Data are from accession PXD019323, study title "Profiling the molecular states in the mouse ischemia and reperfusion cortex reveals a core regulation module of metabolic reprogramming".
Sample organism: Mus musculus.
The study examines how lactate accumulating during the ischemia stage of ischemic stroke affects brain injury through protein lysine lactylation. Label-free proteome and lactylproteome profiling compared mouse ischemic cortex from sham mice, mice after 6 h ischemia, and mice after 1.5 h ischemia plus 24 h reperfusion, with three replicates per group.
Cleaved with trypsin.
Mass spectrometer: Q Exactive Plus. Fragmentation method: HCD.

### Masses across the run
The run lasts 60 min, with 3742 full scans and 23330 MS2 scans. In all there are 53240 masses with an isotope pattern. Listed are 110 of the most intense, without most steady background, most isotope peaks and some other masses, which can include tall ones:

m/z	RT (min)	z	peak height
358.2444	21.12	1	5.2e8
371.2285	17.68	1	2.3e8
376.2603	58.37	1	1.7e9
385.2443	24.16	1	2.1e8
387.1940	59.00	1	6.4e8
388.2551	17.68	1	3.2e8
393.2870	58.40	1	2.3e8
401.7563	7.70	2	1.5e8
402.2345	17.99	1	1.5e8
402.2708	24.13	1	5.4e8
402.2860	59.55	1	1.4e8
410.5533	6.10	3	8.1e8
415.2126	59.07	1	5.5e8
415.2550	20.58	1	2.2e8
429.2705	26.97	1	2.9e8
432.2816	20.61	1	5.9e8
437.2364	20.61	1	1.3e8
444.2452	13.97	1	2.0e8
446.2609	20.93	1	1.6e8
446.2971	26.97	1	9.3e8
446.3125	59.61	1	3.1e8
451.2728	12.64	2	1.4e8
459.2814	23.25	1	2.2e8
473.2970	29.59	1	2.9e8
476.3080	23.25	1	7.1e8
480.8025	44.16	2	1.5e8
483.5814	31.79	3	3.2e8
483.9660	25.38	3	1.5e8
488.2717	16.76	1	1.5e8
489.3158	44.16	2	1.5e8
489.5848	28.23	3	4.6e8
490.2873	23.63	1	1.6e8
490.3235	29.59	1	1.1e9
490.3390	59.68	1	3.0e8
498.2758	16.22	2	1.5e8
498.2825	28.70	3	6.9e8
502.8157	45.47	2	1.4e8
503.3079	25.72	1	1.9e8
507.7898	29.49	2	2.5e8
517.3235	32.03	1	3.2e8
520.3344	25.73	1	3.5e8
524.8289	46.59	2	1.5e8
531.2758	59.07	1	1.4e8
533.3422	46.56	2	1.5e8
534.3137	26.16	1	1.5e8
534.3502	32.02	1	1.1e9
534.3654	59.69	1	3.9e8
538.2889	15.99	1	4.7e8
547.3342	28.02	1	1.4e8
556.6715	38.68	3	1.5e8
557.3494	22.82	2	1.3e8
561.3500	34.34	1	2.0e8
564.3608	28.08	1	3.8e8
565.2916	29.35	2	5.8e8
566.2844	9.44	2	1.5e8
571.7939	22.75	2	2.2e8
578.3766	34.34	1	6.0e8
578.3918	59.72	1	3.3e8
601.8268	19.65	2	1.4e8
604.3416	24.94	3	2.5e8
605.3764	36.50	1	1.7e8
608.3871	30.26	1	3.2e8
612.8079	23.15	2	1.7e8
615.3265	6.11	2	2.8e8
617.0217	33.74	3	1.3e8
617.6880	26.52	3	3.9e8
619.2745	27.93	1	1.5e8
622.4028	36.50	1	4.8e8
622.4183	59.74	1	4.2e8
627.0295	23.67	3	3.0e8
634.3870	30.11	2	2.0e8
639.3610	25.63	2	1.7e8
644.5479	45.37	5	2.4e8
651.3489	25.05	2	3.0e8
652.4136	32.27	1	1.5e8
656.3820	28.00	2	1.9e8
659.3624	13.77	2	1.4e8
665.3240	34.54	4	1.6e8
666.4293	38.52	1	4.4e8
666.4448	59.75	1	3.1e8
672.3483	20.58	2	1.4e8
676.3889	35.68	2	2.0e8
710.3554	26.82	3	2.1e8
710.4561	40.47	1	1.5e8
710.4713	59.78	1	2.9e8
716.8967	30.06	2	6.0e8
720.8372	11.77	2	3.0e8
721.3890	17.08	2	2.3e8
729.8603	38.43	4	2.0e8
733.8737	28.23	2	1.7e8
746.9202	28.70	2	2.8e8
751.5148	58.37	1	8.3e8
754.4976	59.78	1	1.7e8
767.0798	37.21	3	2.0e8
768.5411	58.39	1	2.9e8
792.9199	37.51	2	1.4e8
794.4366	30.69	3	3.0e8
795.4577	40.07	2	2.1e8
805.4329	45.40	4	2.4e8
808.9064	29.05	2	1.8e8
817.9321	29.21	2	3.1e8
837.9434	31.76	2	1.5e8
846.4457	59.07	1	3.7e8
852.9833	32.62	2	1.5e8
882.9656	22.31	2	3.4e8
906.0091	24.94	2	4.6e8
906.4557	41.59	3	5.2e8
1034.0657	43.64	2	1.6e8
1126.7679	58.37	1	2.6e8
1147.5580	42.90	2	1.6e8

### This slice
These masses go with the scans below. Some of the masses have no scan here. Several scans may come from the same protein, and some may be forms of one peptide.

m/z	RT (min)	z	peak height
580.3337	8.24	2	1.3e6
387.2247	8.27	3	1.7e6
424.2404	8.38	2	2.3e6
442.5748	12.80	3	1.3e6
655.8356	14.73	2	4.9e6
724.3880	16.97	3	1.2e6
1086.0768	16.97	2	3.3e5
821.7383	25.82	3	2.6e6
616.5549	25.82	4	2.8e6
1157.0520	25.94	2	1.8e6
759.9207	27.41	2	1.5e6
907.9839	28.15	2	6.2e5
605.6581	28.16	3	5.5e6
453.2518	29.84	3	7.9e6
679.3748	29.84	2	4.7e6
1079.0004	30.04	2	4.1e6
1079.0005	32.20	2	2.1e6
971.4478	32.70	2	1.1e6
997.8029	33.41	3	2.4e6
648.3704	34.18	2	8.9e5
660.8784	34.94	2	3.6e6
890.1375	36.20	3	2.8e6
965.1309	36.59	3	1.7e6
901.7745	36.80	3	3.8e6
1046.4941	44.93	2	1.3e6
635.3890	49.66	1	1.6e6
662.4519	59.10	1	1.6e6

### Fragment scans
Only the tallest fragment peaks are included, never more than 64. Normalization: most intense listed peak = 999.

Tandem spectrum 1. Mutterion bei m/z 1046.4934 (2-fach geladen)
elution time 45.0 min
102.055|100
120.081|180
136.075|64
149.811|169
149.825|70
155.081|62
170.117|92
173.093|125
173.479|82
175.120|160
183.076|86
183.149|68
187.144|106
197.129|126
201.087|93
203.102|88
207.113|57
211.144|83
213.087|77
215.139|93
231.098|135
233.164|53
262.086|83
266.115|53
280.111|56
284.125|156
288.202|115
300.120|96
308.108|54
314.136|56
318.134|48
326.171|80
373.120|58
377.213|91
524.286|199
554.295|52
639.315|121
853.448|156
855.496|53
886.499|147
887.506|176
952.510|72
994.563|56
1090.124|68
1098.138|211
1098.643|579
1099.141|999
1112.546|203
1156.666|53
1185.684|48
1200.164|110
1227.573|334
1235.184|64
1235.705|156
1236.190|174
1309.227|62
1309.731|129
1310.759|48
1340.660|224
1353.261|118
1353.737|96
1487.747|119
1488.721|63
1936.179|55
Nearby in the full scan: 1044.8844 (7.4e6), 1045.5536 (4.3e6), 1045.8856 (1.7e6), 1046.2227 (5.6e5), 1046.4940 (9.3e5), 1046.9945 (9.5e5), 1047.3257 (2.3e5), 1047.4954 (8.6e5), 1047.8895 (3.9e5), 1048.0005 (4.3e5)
Sequence: LTETC[+57.0215]FLDC[+57.0215]VK[+86.0368]DFTTR
Estimated confidence: 0.90
Protein: Mitochondrial import inner membrane translocase subunit Tim9 (Timm9, Q9WV98)
Explained peaks: immonium E (102.055), immonium F (120.081), y1 (175.120), a2 (187.144), b2-H2O (197.129), b2 (215.139), b3-H2O (326.171), y3 (377.213), y4 (524.286), y5 (639.315), y6 (853.448), y7 (952.510), y8 (1112.546), y9 (1227.573), y10 (1340.660), y11 (1487.747)

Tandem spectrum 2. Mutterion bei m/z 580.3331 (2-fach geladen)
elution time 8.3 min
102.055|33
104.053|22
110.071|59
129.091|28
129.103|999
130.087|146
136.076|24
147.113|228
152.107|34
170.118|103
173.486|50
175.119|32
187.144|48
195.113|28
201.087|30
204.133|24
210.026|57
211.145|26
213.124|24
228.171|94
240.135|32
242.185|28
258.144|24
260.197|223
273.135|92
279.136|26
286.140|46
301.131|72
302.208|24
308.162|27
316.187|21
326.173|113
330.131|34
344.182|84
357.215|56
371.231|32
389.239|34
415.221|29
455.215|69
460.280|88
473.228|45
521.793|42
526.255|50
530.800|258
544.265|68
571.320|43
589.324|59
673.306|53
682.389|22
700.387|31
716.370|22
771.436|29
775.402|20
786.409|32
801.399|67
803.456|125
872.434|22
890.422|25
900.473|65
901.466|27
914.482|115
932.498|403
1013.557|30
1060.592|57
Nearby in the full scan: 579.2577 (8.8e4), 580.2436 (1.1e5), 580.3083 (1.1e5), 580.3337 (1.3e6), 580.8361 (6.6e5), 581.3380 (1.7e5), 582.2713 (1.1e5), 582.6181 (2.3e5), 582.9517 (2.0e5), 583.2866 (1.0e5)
Sequence: VKEK[+86.0368]EAELK
Estimated confidence: 0.90
Protein: Septin-11 (Septin11, Q8C1B7) (or a close relative)
Explained peaks: immonium E (102.055), y1-H2O (129.103), y1-NH3 (130.087), y1 (147.113), int(EA) (201.087), b2-NH3 (211.145), b2 (228.171), int(KE-H2O) (240.135), y2-H2O (242.185), int(KE) (258.144), y2 (260.197), int(EK[+86.0368]-CO) (316.187), int(EK[+86.0368]-H2O) (326.173), int(EAE) (330.131), int(EK[+86.0368]) (344.182), b3 (357.215), y3-H2O (371.231), y3 (389.239), int(K[+86.0368]EA) (415.221), int(EK[+86.0368]E-H2O) (455.215), y4 (460.280), int(EK[+86.0368]E) (473.228), y8-H2O 2+ (521.793), y8 2+ (530.800), int(EK[+86.0368]EA) (544.265), precursor-H2O 2+ (571.320), y5 (589.324), b5-H2O (682.389), b5 (700.387), b6 (771.436), y6 (803.456), b7 (900.473), y7-H2O (914.482), y7 (932.498), b8 (1013.557), y8 (1060.592)

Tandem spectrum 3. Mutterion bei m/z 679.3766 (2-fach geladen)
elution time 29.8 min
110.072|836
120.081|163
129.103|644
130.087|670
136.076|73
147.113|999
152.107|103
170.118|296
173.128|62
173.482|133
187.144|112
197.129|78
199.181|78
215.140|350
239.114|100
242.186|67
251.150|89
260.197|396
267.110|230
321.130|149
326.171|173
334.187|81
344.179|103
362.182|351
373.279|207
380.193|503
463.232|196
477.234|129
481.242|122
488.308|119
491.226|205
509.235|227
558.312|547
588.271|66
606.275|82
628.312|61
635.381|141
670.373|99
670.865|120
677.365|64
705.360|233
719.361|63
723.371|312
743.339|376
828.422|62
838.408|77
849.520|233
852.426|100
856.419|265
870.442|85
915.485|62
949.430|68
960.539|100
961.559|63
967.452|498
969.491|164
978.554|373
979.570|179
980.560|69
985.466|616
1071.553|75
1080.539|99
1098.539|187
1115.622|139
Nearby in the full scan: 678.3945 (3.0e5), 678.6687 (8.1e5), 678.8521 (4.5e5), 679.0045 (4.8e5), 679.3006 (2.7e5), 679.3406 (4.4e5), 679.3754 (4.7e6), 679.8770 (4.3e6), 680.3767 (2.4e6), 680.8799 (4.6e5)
Sequence: ELHEK[+86.0368]FDLLK
Estimated confidence: 0.90
Protein: Septin-11 (Septin11, Q8C1B7)
Explained peaks: immonium H (110.072), immonium F (120.081), y1-H2O (129.103), y1-NH3 (130.087), y1 (147.113), a2 (215.140), int(HE-CO) (239.114), y2-H2O (242.186), int(LH) (251.150), y2 (260.197), int(HE) (267.110), b5 2+ (362.182), y3 (373.279), b3 (380.193), int(K[+86.0368]FD) (477.234), a4 (481.242), y4 (488.308), b4-H2O (491.226), b4 (509.235), y8 2+ (558.312), int(EK[+86.0368]FD) (606.275), int(HEK[+86.0368]F) (628.312), y5 (635.381), precursor-H2O 2+ (670.373), precursor-NH3 2+ (670.865), b5-H2O (705.360), b5 (723.371), y6 (849.520), b6-H2O (852.426), b6 (870.442), y7-H2O (960.539), b7-H2O (967.452), y7 (978.554), b7 (985.466), b8-H2O (1080.539), b8 (1098.539), y8 (1115.622)

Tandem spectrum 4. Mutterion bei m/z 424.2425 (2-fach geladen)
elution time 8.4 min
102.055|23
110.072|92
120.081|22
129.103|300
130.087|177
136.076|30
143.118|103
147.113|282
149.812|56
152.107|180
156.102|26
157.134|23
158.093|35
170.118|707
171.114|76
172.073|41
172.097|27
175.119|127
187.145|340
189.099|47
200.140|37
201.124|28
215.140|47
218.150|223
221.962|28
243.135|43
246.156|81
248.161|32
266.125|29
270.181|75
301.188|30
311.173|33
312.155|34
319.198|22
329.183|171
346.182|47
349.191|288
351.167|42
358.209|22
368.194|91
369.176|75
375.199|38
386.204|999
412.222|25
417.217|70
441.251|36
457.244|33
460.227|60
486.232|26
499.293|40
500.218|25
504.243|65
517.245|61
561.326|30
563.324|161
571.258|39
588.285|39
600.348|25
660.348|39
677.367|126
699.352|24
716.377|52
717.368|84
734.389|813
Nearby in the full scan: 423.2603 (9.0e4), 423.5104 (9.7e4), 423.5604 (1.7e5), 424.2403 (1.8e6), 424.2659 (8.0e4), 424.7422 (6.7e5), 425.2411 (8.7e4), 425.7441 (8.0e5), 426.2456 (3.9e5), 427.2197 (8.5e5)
Sequence: IGNK[+86.0368]MAK
Estimated confidence: 0.90
Protein: Septin-11 (Septin11, Q8C1B7)
Explained peaks: y1-H2O (129.103), y1-NH3 (130.087), a2 (143.118), y1 (147.113), b2 (171.114), y2-H2O (200.140), y2-NH3 (201.124), y2 (218.150), y3 (349.191), int(GNK[+86.0368]) (386.204), int(K[+86.0368]MA) (417.217), int(NK[+86.0368]M) (460.227), b4 (499.293), int(GNK[+86.0368]M) (517.245), y4 (563.324), y5 (677.367), y6-NH3 (717.368), y6 (734.389)

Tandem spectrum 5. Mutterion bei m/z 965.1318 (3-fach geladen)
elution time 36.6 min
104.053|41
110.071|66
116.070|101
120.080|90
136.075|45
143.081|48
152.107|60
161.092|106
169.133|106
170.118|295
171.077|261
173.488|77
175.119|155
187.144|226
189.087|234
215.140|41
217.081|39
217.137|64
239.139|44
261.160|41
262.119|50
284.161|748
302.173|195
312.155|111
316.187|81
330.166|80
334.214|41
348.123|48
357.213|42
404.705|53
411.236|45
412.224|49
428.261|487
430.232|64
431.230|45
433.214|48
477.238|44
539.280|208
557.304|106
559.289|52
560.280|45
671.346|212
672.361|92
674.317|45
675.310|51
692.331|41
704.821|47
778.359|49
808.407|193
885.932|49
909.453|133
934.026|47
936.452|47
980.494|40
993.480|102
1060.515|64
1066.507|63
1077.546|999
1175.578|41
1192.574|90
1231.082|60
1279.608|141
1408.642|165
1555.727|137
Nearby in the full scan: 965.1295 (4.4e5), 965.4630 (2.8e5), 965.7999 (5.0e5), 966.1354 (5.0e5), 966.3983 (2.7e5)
Sequence: STLMDTLFNTK[+86.0368]FESDPATHNEPGVR
Estimated confidence: 0.85
Protein: Septin-11 (Septin11, Q8C1B7)
Explained peaks: immonium M (104.053), immonium H (110.071), immonium F (120.080), a2 (161.092), b2-H2O (171.077), y1 (175.119), int(TL-CO) (187.144), b2 (189.087), int(TL) (215.140), int(DT) (217.081), int(LF) (261.160), int(FN) (262.119), b3-H2O (284.161), b3 (302.173), int(DTL-H2O) (312.155), int(TK[+86.0368]) (316.187), int(DTL) (330.166), int(MDT) (348.123), y7 2+ (404.705), y4-NH3 (411.236), y4 (428.261), int(NTK[+86.0368]) (430.232), b4 (433.214), int(DTLF) (477.238), y10 2+ (539.280), y5 (557.304), y6 (671.346), y13 2+ (704.821), y14 2+ (778.359), y7 (808.407), b8 (909.453), y9 (980.494), y10-NH3 (1060.515), y18 2+ (1066.507), y10 (1077.546), y11 (1192.574), y21 2+ (1231.082), y12 (1279.608), y13 (1408.642), y14 (1555.727)

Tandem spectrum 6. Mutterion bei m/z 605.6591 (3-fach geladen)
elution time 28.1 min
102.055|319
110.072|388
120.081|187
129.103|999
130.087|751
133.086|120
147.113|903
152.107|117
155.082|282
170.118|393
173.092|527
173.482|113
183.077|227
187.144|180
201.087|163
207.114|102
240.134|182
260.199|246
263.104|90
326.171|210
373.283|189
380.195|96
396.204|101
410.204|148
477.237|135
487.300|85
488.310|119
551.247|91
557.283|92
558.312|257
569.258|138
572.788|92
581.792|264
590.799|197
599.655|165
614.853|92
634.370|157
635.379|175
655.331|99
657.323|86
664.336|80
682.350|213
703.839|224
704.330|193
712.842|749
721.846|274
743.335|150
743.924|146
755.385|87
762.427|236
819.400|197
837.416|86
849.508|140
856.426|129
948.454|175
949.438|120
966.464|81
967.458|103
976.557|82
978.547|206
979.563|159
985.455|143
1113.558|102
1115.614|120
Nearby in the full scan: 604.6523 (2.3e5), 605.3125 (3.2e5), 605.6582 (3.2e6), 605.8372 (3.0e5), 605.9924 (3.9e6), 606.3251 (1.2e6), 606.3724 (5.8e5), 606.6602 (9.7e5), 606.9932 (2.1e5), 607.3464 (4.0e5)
Relative to scan 3, the neutral mass is about 457.22 Da heavier. Shared peaks include scan 3's y2, y3, y4, y5, y6, y7, y8 and y8 2+. Shifted by that mass, divided by the ion's charge: that scan's b3 to 837.416 (b7 here), b4 to 966.464 (b8 here), b5 2+ to 590.799 (b9 2+ here).
Sequence: EAEKELHEK[+86.0368]FDLLK
Estimated confidence: 0.90
Protein: Septin-11 (Septin11, Q8C1B7)
Explained peaks: a1 (102.055), immonium H (110.072), immonium F (120.081), y1-H2O (129.103), y1-NH3 (130.087), y1 (147.113), a2 (173.092), b2-H2O (183.077), y3 2+ (187.144), b2 (201.087), y2 (260.199), int(FD) (263.104), y3 (373.283), int(ELH) (380.195), b7-H2O 2+ (410.204), int(K[+86.0368]FD) (477.237), y4 (488.310), y8 2+ (558.312), b5-H2O (569.258), b9-H2O 2+ (581.792), b9 2+ (590.799), precursor-H2O 3+ (599.655), y9 2+ (614.853), y5 (635.379), b10-H2O 2+ (655.331), b10 2+ (664.336), b6-H2O (682.350), b11-H2O 2+ (712.842), b11 2+ (721.846), b7-H2O (819.400), b7 (837.416), y6 (849.508), b8-H2O (948.454), b8-NH3 (949.438), b8 (966.464), y7 (978.547), y8 (1115.614)

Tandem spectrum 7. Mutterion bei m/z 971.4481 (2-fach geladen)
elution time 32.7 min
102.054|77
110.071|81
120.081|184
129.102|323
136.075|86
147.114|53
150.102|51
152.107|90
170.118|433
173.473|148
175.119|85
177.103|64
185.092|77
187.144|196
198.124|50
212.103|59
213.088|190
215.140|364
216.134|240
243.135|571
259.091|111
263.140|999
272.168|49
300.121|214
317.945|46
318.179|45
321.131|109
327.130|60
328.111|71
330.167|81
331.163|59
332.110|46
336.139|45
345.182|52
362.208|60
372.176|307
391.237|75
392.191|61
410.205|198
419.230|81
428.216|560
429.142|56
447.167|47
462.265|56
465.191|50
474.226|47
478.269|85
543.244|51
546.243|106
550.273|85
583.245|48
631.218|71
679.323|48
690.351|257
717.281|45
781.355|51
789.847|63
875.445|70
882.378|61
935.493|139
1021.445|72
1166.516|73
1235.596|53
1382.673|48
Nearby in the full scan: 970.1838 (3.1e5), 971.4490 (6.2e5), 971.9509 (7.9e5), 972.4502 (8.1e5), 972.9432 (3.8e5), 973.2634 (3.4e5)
Sequence: LEEMGFK[+86.0368]DTDPDSKPF
Estimated confidence: 0.90
Protein: Septin-11 (Septin11, Q8C1B7) (or a close relative)
Explained peaks: immonium E (102.054), immonium F (120.081), a2 (215.140), b2 (243.135), y2 (263.140), int(PDS) (300.121), int(DSK) (331.163), int(DTD) (332.110), int(MGF) (336.139), b3 (372.176), y3 (391.237), int(GFK[+86.0368]) (419.230), int(PDSK) (428.216), y4 (478.269), int(K[+86.0368]DTD) (546.243), int(MGFK[+86.0368]) (550.273), y6 (690.351), y9 (1021.445), y10 (1235.596), y11 (1382.673)

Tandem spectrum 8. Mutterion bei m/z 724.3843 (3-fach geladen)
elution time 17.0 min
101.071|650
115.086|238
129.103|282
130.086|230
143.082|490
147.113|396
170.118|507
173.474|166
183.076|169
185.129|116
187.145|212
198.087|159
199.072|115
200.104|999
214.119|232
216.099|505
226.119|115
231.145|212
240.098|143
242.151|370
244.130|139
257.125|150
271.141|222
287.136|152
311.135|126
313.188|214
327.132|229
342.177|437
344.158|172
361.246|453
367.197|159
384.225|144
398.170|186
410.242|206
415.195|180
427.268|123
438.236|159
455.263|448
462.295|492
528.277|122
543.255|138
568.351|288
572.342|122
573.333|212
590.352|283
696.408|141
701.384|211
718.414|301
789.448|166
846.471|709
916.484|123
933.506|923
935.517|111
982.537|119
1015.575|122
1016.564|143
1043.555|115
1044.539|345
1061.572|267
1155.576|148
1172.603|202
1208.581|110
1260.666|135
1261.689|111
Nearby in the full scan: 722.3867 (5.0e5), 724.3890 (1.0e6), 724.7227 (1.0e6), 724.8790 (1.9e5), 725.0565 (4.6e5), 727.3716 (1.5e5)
Sequence: AAAQLLQSQAQQSGAQQTK[+86.0368]K
Estimated confidence: 0.90
Protein: Septin-11 (Septin11, Q8C1B7)
Explained peaks: immonium Q (101.071), a2 (115.086), y1-H2O (129.103), y1-NH3 (130.086), b2 (143.082), y1 (147.113), int(QS-H2O) (198.087), int(AQ) (200.104), b3 (214.119), int(QS) (216.099), int(QL) (242.151), int(QQ) (257.125), int(AAQ) (271.141), int(SQA) (287.136), int(AQL) (313.188), b4 (342.177), int(QSQ) (344.158), y2 (361.246), int(AAQL) (384.225), int(QSQA) (415.195), a5 (427.268), b5-NH3 (438.236), b5 (455.263), y3 (462.295), b6 (568.351), y4-H2O (572.342), y4-NH3 (573.333), y4 (590.352), b7 (696.408), y5-NH3 (701.384), y5 (718.414), y6 (789.448), y7 (846.471), y8-NH3 (916.484), y8 (933.506), b10 (982.537), y9-H2O (1043.555), y9-NH3 (1044.539), y9 (1061.572), y10-NH3 (1172.603), y11 (1260.666)

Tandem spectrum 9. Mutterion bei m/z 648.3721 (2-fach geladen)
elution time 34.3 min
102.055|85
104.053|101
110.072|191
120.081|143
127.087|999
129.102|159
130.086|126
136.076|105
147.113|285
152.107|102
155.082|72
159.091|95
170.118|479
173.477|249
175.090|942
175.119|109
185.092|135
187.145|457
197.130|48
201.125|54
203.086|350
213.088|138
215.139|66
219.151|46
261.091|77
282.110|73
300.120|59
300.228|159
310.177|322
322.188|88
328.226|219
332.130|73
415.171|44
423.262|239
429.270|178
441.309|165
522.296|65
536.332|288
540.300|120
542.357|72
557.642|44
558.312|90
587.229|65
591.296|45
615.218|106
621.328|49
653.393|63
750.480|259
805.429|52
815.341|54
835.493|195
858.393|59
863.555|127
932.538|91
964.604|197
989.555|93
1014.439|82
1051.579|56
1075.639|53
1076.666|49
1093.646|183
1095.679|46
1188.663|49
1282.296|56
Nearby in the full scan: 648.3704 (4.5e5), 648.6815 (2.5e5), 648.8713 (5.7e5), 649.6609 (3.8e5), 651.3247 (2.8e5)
Sequence: AMETLK[+86.0368]ILYK
Estimated confidence: 0.90
Protein: Guanine nucleotide-binding protein subunit alpha-11 (Gna11, P21278)
Explained peaks: immonium E (102.055), immonium M (104.053), y1-H2O (129.102), y1-NH3 (130.086), immonium Y (136.076), y1 (147.113), a2 (175.090), b2 (203.086), y2 (310.177), b3 (332.130), b4-H2O (415.171), y3 (423.262), int(TLK[+86.0368]) (429.270), int(LK[+86.0368]I) (441.309), int(TLK[+86.0368]I) (542.357), int(ETLK[+86.0368]) (558.312), y5 (750.480), y6 (863.555), y7 (964.604), y8-H2O (1075.639), y8 (1093.646)

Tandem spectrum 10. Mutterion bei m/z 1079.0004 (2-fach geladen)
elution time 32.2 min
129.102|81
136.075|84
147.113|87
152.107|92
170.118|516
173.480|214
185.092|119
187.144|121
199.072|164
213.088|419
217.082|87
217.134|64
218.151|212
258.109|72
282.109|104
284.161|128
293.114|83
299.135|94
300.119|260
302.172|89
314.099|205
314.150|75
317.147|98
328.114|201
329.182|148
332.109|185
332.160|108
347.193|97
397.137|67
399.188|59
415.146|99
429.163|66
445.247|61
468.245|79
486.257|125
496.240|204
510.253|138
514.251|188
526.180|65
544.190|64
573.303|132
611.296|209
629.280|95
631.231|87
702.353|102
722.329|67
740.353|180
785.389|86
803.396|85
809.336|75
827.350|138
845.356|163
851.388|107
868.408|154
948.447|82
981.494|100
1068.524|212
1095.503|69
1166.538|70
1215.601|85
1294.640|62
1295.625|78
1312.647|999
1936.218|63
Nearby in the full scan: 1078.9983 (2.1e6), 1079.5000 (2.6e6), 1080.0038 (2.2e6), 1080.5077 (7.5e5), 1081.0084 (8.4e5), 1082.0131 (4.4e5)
Sequence: DTDPDSK[+86.0368]PFSLQETYEAK
Estimated confidence: 0.90
Protein: Septin-11 (Septin11, Q8C1B7) (or a close relative)
Explained peaks: y1-H2O (129.102), immonium Y (136.075), y1 (147.113), int(DP-CO) (185.092), b2-H2O (199.072), int(DP) (213.088), b2 (217.082), y2 (218.151), int(QE) (258.109), int(PDS-H2O) (282.109), int(SK[+86.0368]-H2O) (284.161), int(YE) (293.114), int(PDS) (300.119), int(SK[+86.0368]) (302.172), b3-H2O (314.099), int(PFS-H2O) (314.150), int(DPD) (328.114), y3-H2O (329.182), b3 (332.109), int(PFS) (332.160), y3 (347.193), int(DPDS) (415.146), b4 (429.163), int(PFSL) (445.247), y4 (510.253), int(PDSK[+86.0368]) (514.251), b5-H2O (526.180), b5 (544.190), int(PFSLQ) (573.303), y5 (611.296), b6 (631.231), int(PFSLQE) (702.353), y6-H2O (722.329), y6 (740.353), b7-H2O (827.350), b7 (845.356), y7-NH3 (851.388), y7 (868.408), y8 (981.494), y9 (1068.524), y10 (1215.601), y11-H2O (1294.640), y11-NH3 (1295.625), y11 (1312.647)

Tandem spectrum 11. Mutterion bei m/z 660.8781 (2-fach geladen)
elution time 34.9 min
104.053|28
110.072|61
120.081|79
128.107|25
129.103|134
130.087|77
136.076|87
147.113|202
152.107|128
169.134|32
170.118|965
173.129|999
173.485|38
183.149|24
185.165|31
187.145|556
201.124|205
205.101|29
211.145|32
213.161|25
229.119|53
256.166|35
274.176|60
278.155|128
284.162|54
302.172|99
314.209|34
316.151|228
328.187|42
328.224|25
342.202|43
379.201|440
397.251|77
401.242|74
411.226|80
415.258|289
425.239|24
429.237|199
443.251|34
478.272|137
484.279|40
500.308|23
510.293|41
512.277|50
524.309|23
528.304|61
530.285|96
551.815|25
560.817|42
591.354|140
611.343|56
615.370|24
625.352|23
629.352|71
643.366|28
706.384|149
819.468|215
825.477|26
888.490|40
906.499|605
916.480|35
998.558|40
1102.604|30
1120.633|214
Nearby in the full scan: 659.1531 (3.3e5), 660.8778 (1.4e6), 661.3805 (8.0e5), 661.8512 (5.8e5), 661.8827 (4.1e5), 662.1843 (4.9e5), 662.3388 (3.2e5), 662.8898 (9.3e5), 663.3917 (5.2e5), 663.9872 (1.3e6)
Sequence: SLK[+86.0368]SLDLVTMK
Estimated confidence: 0.90
Protein: Septin-11 (Septin11, Q8C1B7) (or a close relative)
Explained peaks: immonium M (104.053), y1-H2O (129.103), y1-NH3 (130.087), y1 (147.113), a2 (173.129), int(LV-CO) (185.165), b2 (201.124), int(LV) (213.161), int(LD) (229.119), int(K[+86.0368]S-CO) (274.176), y2 (278.155), int(K[+86.0368]S-H2O) (284.162), int(K[+86.0368]S) (302.172), int(LVT) (314.209), int(SLD) (316.151), int(DLV) (328.187), int(LK[+86.0368]) (328.224), int(LDL) (342.202), y3 (379.201), b3-H2O (397.251), b3 (415.258), int(SLDL) (429.237), y4 (478.272), b4-H2O (484.279), int(K[+86.0368]SLD) (530.285), y9-H2O 2+ (551.815), y9 2+ (560.817), y5 (591.354), b5 (615.370), y6 (706.384), y7 (819.468), b7-H2O (825.477), y8-H2O (888.490), y8 (906.499), y9 (1120.633)

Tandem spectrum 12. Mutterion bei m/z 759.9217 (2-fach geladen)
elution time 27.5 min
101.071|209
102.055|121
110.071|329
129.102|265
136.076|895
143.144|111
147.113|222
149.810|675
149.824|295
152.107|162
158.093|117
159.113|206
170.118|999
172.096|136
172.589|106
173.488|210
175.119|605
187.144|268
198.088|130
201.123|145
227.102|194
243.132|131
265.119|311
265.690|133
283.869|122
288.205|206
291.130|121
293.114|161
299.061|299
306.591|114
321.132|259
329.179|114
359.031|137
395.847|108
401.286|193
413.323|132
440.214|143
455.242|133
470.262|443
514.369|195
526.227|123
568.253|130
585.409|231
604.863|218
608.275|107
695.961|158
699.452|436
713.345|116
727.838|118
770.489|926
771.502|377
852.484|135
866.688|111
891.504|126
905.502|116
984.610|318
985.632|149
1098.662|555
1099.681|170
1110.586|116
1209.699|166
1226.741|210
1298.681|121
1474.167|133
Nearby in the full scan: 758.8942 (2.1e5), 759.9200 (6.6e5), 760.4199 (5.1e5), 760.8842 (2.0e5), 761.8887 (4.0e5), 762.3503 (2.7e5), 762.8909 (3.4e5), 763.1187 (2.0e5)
Sequence: YEQNK[+86.0368]ANALLIR
Estimated confidence: 0.90
Protein: Guanine nucleotide-binding protein subunit alpha-11 (Gna11, P21278)
Explained peaks: immonium Q (101.071), immonium E (102.055), immonium Y (136.076), y1-NH3 (158.093), y1 (175.119), a2 (265.119), y2 (288.205), b2 (293.114), y3 (401.286), y4 (514.369), y5 (585.409), y6 (699.452), y7 (770.489), y8 (984.610), y9 (1098.662), y10-NH3 (1209.699)

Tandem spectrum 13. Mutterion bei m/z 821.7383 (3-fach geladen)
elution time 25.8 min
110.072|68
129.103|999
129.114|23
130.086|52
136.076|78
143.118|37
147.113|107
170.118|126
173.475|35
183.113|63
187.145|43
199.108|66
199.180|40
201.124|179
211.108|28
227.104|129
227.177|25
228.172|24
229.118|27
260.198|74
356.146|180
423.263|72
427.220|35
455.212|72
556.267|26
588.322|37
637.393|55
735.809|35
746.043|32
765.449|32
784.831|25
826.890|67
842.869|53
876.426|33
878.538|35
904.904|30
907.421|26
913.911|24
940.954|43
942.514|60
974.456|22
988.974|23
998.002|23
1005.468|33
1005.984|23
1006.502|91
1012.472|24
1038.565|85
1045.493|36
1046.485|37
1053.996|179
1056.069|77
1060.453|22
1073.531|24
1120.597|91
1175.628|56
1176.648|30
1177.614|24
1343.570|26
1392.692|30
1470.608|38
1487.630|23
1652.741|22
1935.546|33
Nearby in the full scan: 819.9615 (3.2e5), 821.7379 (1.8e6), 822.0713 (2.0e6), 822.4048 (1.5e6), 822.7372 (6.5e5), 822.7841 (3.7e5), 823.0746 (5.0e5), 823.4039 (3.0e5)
Sequence: EVKPEEVTC[+57.0215]SEHC[+57.0215]LQK[+86.0368]YLK
Estimated confidence: 0.90
Protein: Mitochondrial import inner membrane translocase subunit Tim9 (Timm9, Q9WV98)
Explained peaks: immonium H (110.072), y1-H2O (129.103), y1-NH3 (130.086), immonium Y (136.076), y1 (147.113), a2 (201.124), b2-H2O (211.108), b2 (229.118), y2 (260.198), int(PEE) (356.146), y3 (423.263), int(PEEV) (455.212), int(PEEVT) (556.267), y8 2+ (588.322), y4 (637.393), y5 (765.449), b13-NH3 2+ (784.831), y12 2+ (826.890), y13 2+ (876.426), y6 (878.538), b15-H2O 2+ (904.904), b15 2+ (913.911), y14 2+ (940.954), y15 2+ (1005.468), b16-NH3 2+ (1012.472), y7 (1038.565), y16-NH3 2+ (1045.493), y16 2+ (1053.996), y8 (1175.628)

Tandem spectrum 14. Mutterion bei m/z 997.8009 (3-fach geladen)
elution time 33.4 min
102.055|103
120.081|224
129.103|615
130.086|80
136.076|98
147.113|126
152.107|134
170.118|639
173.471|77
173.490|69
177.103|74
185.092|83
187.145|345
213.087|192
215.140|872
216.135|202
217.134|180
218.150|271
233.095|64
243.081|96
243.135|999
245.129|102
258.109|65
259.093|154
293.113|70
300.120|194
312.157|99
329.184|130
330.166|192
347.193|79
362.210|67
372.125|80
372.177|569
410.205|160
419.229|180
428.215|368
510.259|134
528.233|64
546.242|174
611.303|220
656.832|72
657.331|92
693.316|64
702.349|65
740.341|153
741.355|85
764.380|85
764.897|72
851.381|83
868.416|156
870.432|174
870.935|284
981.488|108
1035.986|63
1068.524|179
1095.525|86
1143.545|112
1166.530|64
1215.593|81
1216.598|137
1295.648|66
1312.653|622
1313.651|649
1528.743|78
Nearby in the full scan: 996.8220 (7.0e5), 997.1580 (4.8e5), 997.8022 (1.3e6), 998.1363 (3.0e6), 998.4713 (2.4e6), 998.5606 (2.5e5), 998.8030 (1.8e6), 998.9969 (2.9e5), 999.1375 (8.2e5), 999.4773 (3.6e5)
Relative to scan 10, this peptide measures about 834.39 Da heavier. Shared peaks include scan 10's y4, y5, y6, y7, y8, y9, y10 and y11.
Sequence: LEEMGFK[+86.0368]DTDPDSKPFSLQETYEAK
Estimated confidence: 0.90
Protein: Septin-11 (Septin11, Q8C1B7) (or a close relative)
Explained peaks: immonium E (102.055), immonium F (120.081), y1-H2O (129.103), y1-NH3 (130.086), immonium Y (136.076), y1 (147.113), int(DP-CO) (185.092), int(DP) (213.087), a2 (215.140), int(SK) (216.135), int(PF-CO) (217.134), y2 (218.150), b2 (243.135), int(PF) (245.129), int(QE) (258.109), int(EE) (259.093), int(YE) (293.113), int(PDS) (300.120), y3-H2O (329.184), y3-NH3 (330.166), y3 (347.193), int(FK[+86.0368]) (362.210), b3 (372.177), int(GFK[+86.0368]) (419.229), int(PDSK) (428.215), y4 (510.259), int(K[+86.0368]DTD) (546.242), y5 (611.303), y11 2+ (656.832), y11 2+ M+1 (657.331), int(PFSLQE) (702.349), y6 (740.341), y13 2+ (764.380), y7-NH3 (851.381), y7 (868.416), y15 2+ (870.432), y15 2+ M+1 (870.935), y8 (981.488), y18 2+ (1035.986), y9 (1068.524), y10 (1215.593), y20 2+ (1216.598), y11 (1312.653), y11 M+1 (1313.651)

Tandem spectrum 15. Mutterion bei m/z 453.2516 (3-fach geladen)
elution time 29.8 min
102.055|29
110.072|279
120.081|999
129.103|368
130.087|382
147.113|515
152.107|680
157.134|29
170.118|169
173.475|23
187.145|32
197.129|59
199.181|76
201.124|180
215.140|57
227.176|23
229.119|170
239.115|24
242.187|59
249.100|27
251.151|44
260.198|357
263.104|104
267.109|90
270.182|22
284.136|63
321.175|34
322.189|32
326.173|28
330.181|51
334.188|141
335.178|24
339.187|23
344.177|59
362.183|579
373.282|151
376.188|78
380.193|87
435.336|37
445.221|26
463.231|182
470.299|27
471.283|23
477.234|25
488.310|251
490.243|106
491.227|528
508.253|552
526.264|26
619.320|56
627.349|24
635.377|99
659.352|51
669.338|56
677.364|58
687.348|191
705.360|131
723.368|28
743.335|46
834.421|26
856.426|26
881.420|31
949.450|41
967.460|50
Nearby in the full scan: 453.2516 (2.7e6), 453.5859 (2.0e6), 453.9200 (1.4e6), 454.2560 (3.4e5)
Same neutral mass as scan 3, in a different charge state and at about the same time. Shared peaks include scan 3's b3, b5, y1, y2, y3, y4 and y5.
Sequence: ELHEK[+86.0368]FDLLK
Estimated confidence: 0.90
Protein: Septin-11 (Septin11, Q8C1B7)
Explained peaks: a1 (102.055), immonium H (110.072), immonium F (120.081), y1-H2O (129.103), y1-NH3 (130.087), y1 (147.113), y3 2+ (187.145), int(LL-CO) (199.181), int(DL-CO) (201.124), a2 (215.140), int(LL) (227.176), int(DL) (229.119), int(HE-CO) (239.115), y2-H2O (242.187), int(HE-H2O) (249.100), int(LH) (251.151), y2 (260.198), int(FD) (263.104), int(HE) (267.109), y3 (373.282), int(FDL) (376.188), b3 (380.193), y4-H2O (470.299), y4-NH3 (471.283), int(K[+86.0368]FD) (477.234), y4 (488.310), b4-H2O (491.227), y5 (635.377), b5-H2O (705.360), b5 (723.368), b7-H2O (967.460)

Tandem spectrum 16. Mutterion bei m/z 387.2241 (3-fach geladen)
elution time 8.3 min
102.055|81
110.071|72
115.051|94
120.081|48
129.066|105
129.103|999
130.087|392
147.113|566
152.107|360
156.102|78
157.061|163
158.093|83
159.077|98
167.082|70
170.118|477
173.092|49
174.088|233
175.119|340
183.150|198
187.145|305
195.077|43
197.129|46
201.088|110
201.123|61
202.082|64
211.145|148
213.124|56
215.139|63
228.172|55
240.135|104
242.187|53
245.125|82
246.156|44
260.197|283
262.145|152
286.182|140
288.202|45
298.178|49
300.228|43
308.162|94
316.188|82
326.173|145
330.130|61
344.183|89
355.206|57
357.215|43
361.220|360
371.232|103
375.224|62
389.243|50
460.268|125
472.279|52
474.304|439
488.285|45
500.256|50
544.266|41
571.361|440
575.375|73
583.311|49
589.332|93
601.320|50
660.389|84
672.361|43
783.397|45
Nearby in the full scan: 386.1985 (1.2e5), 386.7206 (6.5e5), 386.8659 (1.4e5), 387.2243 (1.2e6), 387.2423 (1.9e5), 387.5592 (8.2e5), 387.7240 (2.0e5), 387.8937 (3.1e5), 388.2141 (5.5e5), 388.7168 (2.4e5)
Same neutral mass as scan 2, in a different charge state and at about the same time. The peaks in common include scan 2's b2, b3, y1, y2 and y3.
Sequence: VKEK[+86.0368]EAELK
Estimated confidence: 0.90
Protein: Septin-11 (Septin11, Q8C1B7) (or a close relative)
Explained peaks: immonium E (102.055), y1-H2O (129.103), y1-NH3 (130.087), y1 (147.113), b2-NH3 (211.145), b2 (228.172), y2-H2O (242.187), y2 (260.197), b4 2+ (286.182), int(EAE) (330.130), b3 (357.215), y3-H2O (371.232), y3 (389.243), int(KEK[+86.0368]) (472.279), int(EK[+86.0368]EA) (544.266), int(KEK[+86.0368]E) (601.320)

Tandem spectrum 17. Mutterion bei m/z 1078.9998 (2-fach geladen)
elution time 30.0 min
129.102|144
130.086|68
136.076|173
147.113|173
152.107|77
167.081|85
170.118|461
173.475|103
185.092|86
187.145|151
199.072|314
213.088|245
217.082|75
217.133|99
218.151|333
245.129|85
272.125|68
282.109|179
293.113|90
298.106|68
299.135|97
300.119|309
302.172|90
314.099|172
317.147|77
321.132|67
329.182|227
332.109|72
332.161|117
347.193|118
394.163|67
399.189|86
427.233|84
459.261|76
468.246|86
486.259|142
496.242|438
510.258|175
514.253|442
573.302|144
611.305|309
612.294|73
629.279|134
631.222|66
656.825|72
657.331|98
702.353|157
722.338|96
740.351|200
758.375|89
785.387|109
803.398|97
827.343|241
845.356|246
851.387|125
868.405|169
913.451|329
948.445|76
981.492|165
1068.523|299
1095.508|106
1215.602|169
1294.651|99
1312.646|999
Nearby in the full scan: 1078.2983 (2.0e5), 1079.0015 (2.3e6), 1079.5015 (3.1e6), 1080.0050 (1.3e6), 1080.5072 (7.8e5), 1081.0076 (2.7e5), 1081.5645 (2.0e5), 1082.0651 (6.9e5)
The same precursor as scan 10, but 2 min earlier. Recurring here: scan 10's y4, y5, y6, y7, y8, y9, y10 and y11.
Sequence: DTDPDSK[+86.0368]PFSLQETYEAK
Estimated confidence: 0.90
Protein: Septin-11 (Septin11, Q8C1B7) (or a close relative)
Explained peaks: y1-H2O (129.102), y1-NH3 (130.086), immonium Y (136.076), y1 (147.113), int(DP-CO) (185.092), b2-H2O (199.072), int(DP) (213.088), b2 (217.082), int(PF-CO) (217.133), y2 (218.151), int(PF) (245.129), int(PDS-H2O) (282.109), int(YE) (293.113), int(PDS) (300.119), int(SK[+86.0368]) (302.172), b3-H2O (314.099), y3-H2O (329.182), b3 (332.109), int(PFS) (332.161), y3 (347.193), int(ETY) (394.163), int(K[+86.0368]PF) (459.261), y4 (510.258), int(PDSK[+86.0368]) (514.253), int(PFSLQ) (573.302), y5 (611.305), b6 (631.222), y11 2+ (656.825), y11 2+ M+1 (657.331), y6-H2O (722.338), y6 (740.351), int(PDSK[+86.0368]PF) (758.375), b7-H2O (827.343), b7 (845.356), y7-NH3 (851.387), y7 (868.405), y15 2+ (913.451), y8 (981.492), y9 (1068.523), y10 (1215.602), y11 (1312.646)

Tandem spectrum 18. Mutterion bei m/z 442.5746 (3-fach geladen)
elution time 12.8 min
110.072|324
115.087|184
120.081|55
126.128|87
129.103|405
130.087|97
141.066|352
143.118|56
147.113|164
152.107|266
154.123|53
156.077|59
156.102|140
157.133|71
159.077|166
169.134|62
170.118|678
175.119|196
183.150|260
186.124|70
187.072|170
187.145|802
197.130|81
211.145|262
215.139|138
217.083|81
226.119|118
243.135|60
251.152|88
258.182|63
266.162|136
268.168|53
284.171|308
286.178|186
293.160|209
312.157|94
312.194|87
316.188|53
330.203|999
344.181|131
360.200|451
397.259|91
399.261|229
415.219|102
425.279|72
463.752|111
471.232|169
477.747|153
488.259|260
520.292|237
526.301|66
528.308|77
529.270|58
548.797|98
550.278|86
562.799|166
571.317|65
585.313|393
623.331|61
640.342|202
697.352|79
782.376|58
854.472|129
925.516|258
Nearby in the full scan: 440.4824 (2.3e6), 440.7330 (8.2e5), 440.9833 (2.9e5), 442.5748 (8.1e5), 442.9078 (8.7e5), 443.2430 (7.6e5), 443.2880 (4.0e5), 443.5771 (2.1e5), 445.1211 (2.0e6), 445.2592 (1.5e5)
Sequence: ADTIAK[+86.0368]NELHK
Estimated confidence: 0.90
Protein: Septin-11 (Septin11, Q8C1B7)
Explained peaks: immonium H (110.072), y1-H2O (129.103), y1-NH3 (130.087), y1 (147.113), a2 (159.077), b2 (187.072), y2-H2O (266.162), y2 (284.171), y5-NH3 2+ (312.157), y3 (397.259), y4 (526.301), y5 (640.342), y6 (854.472), y7 (925.516)

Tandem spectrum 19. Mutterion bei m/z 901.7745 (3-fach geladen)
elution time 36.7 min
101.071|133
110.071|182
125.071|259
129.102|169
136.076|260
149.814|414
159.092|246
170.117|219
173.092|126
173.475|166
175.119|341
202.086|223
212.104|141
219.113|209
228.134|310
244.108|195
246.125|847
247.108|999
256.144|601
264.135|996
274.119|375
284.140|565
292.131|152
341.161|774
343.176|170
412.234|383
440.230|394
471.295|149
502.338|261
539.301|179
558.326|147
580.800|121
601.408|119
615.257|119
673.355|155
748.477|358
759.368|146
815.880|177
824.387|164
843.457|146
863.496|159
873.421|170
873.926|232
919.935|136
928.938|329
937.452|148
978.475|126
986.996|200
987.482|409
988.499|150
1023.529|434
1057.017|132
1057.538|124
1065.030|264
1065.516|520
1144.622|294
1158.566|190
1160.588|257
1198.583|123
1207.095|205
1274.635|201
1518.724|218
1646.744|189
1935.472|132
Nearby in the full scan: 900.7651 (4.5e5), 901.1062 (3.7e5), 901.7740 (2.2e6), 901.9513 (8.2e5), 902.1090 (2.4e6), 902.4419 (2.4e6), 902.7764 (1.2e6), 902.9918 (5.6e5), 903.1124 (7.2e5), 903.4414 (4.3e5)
Sequence: QYPWGVVQVENENHC[+57.0215]DFVK[+86.0368]LR
Estimated confidence: 0.90
Protein: Septin-11 (Septin11, Q8C1B7) (or a close relative)
Explained peaks: a1 (101.071), immonium H (110.071), immonium Y (136.076), immonium W (159.092), y1 (175.119), a2 (264.135), b2-H2O (274.119), b2 (292.131), int(PWG) (341.161), int(WGV) (343.176), int(PWGV) (440.230), y3 (502.338), int(PWGVV) (539.301), y8 2+ (580.800), y4 (601.408), b5-NH3 (615.257), y5 (748.477), y11 2+ (759.368), y6 (863.496), y13 2+ (873.421), y13 2+ M+1 (873.926), y14-NH3 2+ (928.938), y14 2+ (937.452), y15-NH3 2+ (978.475), y15 2+ (986.996), y7 (1023.529), b9 (1057.538), y17 2+ (1065.030), y8 (1160.588), y9 (1274.635), y12 (1646.744)

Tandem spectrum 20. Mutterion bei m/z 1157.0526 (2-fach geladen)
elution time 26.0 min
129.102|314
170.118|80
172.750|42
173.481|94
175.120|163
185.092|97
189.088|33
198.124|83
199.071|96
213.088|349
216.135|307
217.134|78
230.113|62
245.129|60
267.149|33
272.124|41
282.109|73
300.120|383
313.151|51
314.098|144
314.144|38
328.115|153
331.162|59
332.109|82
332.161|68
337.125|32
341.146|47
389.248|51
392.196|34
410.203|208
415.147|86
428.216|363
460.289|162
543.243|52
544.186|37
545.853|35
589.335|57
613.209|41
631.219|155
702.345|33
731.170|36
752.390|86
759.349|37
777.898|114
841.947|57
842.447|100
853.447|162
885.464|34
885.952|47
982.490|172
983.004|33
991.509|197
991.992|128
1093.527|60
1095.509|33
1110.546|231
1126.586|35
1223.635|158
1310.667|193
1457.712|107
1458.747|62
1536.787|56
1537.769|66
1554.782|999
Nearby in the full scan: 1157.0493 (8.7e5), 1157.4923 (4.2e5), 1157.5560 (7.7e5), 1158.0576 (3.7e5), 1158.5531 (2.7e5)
Against scan 10, the neutral mass is about 156.10 Da heavier. Shared peaks include that scan's b3, b5 and b6.
Sequence: DTDPDSKPFSLQETYEAK[+86.0368]R
Estimated confidence: 0.90
Protein: Septin-11 (Septin11, Q8C1B7) (or a close relative)
Explained peaks: y1 (175.120), int(DP-CO) (185.092), a2 (189.088), int(SK-H2O) (198.124), b2-H2O (199.071), int(DP) (213.088), int(SK) (216.135), int(PF-CO) (217.134), int(PF) (245.129), int(PDS-H2O) (282.109), int(PDS) (300.120), int(DSK-H2O) (313.151), b3-H2O (314.098), int(DPD) (328.115), int(DSK) (331.162), b3 (332.109), int(PFS) (332.161), y2 (389.248), int(DPDS) (415.147), int(PDSK) (428.216), y3 (460.289), b5 (544.186), y4 (589.335), b6-H2O (613.209), b6 (631.219), int(PFSLQE) (702.345), y5 (752.390), y12 2+ (777.898), y13 2+ (841.947), y13 2+ M+1 (842.447), y6 (853.447), y14 2+ (885.464), y7 (982.490), y16 2+ (991.509), y8-NH3 (1093.527), y8 (1110.546), y9 (1223.635), y10 (1310.667), y11 (1457.712), y12-H2O (1536.787), y12-NH3 (1537.769), y12 (1554.782)

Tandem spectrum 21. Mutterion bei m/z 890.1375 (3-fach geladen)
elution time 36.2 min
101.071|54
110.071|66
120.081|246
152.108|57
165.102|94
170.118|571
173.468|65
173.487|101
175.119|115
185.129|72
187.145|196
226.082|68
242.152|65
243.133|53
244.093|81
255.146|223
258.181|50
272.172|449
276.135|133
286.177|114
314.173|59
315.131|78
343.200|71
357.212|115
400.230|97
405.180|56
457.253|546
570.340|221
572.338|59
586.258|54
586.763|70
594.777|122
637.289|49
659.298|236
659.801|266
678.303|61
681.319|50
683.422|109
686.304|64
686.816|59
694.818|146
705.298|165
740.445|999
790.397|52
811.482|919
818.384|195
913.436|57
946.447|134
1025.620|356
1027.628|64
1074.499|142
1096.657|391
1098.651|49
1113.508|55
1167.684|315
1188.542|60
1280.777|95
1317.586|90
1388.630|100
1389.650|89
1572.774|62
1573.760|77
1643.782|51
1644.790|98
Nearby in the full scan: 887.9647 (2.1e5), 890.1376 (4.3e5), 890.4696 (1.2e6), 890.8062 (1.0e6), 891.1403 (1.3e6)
Sequence: FQEYHIQQNEALAAK[+86.0368]AGLLGQPR
Estimated confidence: 0.90
Protein: Mitochondrial import inner membrane translocase subunit Tim9 (Timm9, Q9WV98)
Explained peaks: immonium Q (101.071), immonium H (110.071), immonium F (120.081), y1 (175.119), int(AL) (185.129), int(NE-H2O) (226.082), int(IQ) (242.152), int(NE) (244.093), y2-NH3 (255.146), int(AK[+86.0368]-CO) (258.181), y2 (272.172), b2 (276.135), int(AK[+86.0368]) (286.177), int(EAL) (314.173), int(NEA) (315.131), int(K[+86.0368]AG) (343.200), int(AAK[+86.0368]) (357.212), y3 (400.230), b3 (405.180), y4 (457.253), y5 (570.340), b9-NH3 2+ (586.258), b9-NH3 2+ M+1 (586.763), b9 2+ (594.777), b10 2+ (659.298), b10 2+ M+1 (659.801), y6 (683.422), b11-NH3 2+ (686.304), b11 2+ (694.818), b5 (705.298), y7 (740.445), y8 (811.482), b6 (818.384), b7 (946.447), y9 (1025.620), b8 (1074.499), y10 (1096.657), y11 (1167.684), b9 (1188.542), y12 (1280.777), b10 (1317.586), b11 (1388.630), b13 (1572.774), b14 (1643.782), b14 M+1 (1644.790)

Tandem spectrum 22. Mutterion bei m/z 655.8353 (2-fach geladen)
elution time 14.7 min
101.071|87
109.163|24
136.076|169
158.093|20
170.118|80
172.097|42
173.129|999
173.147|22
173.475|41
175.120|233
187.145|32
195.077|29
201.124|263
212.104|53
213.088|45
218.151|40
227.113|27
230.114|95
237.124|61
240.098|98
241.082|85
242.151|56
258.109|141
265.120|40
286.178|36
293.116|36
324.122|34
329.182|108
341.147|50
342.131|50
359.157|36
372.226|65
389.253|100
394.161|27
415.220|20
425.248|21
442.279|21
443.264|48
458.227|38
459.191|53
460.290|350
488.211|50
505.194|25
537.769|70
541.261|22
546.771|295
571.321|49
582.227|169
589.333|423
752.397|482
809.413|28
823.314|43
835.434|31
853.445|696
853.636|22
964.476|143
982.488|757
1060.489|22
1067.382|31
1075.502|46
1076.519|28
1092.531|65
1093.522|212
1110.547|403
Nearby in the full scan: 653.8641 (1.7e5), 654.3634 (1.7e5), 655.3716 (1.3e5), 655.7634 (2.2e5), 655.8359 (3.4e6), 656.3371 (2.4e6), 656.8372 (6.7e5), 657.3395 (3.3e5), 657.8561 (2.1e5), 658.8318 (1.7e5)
Relative to scan 20, the neutral mass is about 1002.43 Da lighter. Recurring here: that scan's y1, y2, y3, y4, y5, y6, y7 and y8.
Sequence: SLQETYEAK[+86.0368]R
Estimated confidence: 0.90
Protein: Septin-11 (Septin11, Q8C1B7) (or a close relative)
Explained peaks: immonium Q (101.071), immonium Y (136.076), y1-NH3 (158.093), a2 (173.129), y1 (175.120), b2 (201.124), int(QE-CO) (230.114), int(TY-CO) (237.124), int(QE-H2O) (240.098), int(LQ) (242.151), int(QE) (258.109), int(TY) (265.120), int(AK[+86.0368]) (286.178), int(YE) (293.116), b3 (329.182), int(QET-H2O) (341.147), int(QET) (359.157), y2-NH3 (372.226), y2 (389.253), int(ETY) (394.161), int(EAK[+86.0368]) (415.220), y3-H2O (442.279), y3-NH3 (443.264), b4 (458.227), y3 (460.290), b5-H2O (541.261), y8-H2O 2+ (546.771), y4-H2O (571.321), y4 (589.333), y5 (752.397), y6-H2O (835.434), y6 (853.445), y7-H2O (964.476), y7 (982.488), y8-H2O (1092.531), y8-NH3 (1093.522), y8 (1110.547)

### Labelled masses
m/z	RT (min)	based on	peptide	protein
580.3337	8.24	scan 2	VKEK[+86.0368]EAELK	Septin11 (or a close relative)
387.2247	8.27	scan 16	VKEK[+86.0368]EAELK	Septin11 (or a close relative)
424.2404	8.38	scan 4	IGNK[+86.0368]MAK	Septin11
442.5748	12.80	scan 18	ADTIAK[+86.0368]NELHK	Septin11
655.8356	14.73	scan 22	SLQETYEAK[+86.0368]R	Septin11 (or a close relative)
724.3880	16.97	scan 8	AAAQLLQSQAQQSGAQQTK[+86.0368]K	Septin11
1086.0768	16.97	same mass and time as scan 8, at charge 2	AAAQLLQSQAQQSGAQQTK[+86.0368]K	Septin11
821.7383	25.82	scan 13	EVKPEEVTC[+57.0215]SEHC[+57.0215]LQK[+86.0368]YLK	Timm9
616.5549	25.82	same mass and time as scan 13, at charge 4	EVKPEEVTC[+57.0215]SEHC[+57.0215]LQK[+86.0368]YLK	Timm9
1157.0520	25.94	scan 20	DTDPDSKPFSLQETYEAK[+86.0368]R	Septin11 (or a close relative)
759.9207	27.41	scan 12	YEQNK[+86.0368]ANALLIR	Gna11
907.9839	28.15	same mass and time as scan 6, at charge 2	EAEKELHEK[+86.0368]FDLLK	Septin11
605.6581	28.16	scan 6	EAEKELHEK[+86.0368]FDLLK	Septin11
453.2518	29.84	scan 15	ELHEK[+86.0368]FDLLK	Septin11
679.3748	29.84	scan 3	ELHEK[+86.0368]FDLLK	Septin11
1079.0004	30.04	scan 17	DTDPDSK[+86.0368]PFSLQETYEAK	Septin11 (or a close relative)
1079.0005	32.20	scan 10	DTDPDSK[+86.0368]PFSLQETYEAK	Septin11 (or a close relative)
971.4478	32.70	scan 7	LEEMGFK[+86.0368]DTDPDSKPF	Septin11 (or a close relative)
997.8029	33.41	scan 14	LEEMGFK[+86.0368]DTDPDSKPFSLQETYEAK	Septin11 (or a close relative)
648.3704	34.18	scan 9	AMETLK[+86.0368]ILYK	Gna11
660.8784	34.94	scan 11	SLK[+86.0368]SLDLVTMK	Septin11 (or a close relative)
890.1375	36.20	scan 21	FQEYHIQQNEALAAK[+86.0368]AGLLGQPR	Timm9
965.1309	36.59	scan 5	STLMDTLFNTK[+86.0368]FESDPATHNEPGVR	Septin11
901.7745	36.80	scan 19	QYPWGVVQVENENHC[+57.0215]DFVK[+86.0368]LR	Septin11 (or a close relative)
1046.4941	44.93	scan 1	LTETC[+57.0215]FLDC[+57.0215]VK[+86.0368]DFTTR	Timm9
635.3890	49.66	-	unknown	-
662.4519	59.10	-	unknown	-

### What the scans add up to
- Scans 1, 13 and 21: 3 peptides of Mitochondrial import inner membrane translocase subunit Tim9 (Timm9, Q9WV98). These scans cover residues 24-58 and 67-89 of its 89 residues.
- Scans 2, 3, 4, 5, 6, 7, 8, 10, 11, 14, 15, 16, 17, 18, 19, 20 and 22: 14 peptides of Septin-11 (Septin11, Q8C1B7). These scans cover residues 55-79, 160-170, 185-195, 245-251, 254-274, 302-327, 349-371 and 400-419 of its 431 residues. 8 of the peptides could also come from a close relative.
- Scans 9 and 12: 2 peptides of Guanine nucleotide-binding protein subunit alpha-11 (Gna11, P21278). These scans cover residues 93-114 of its 359 residues.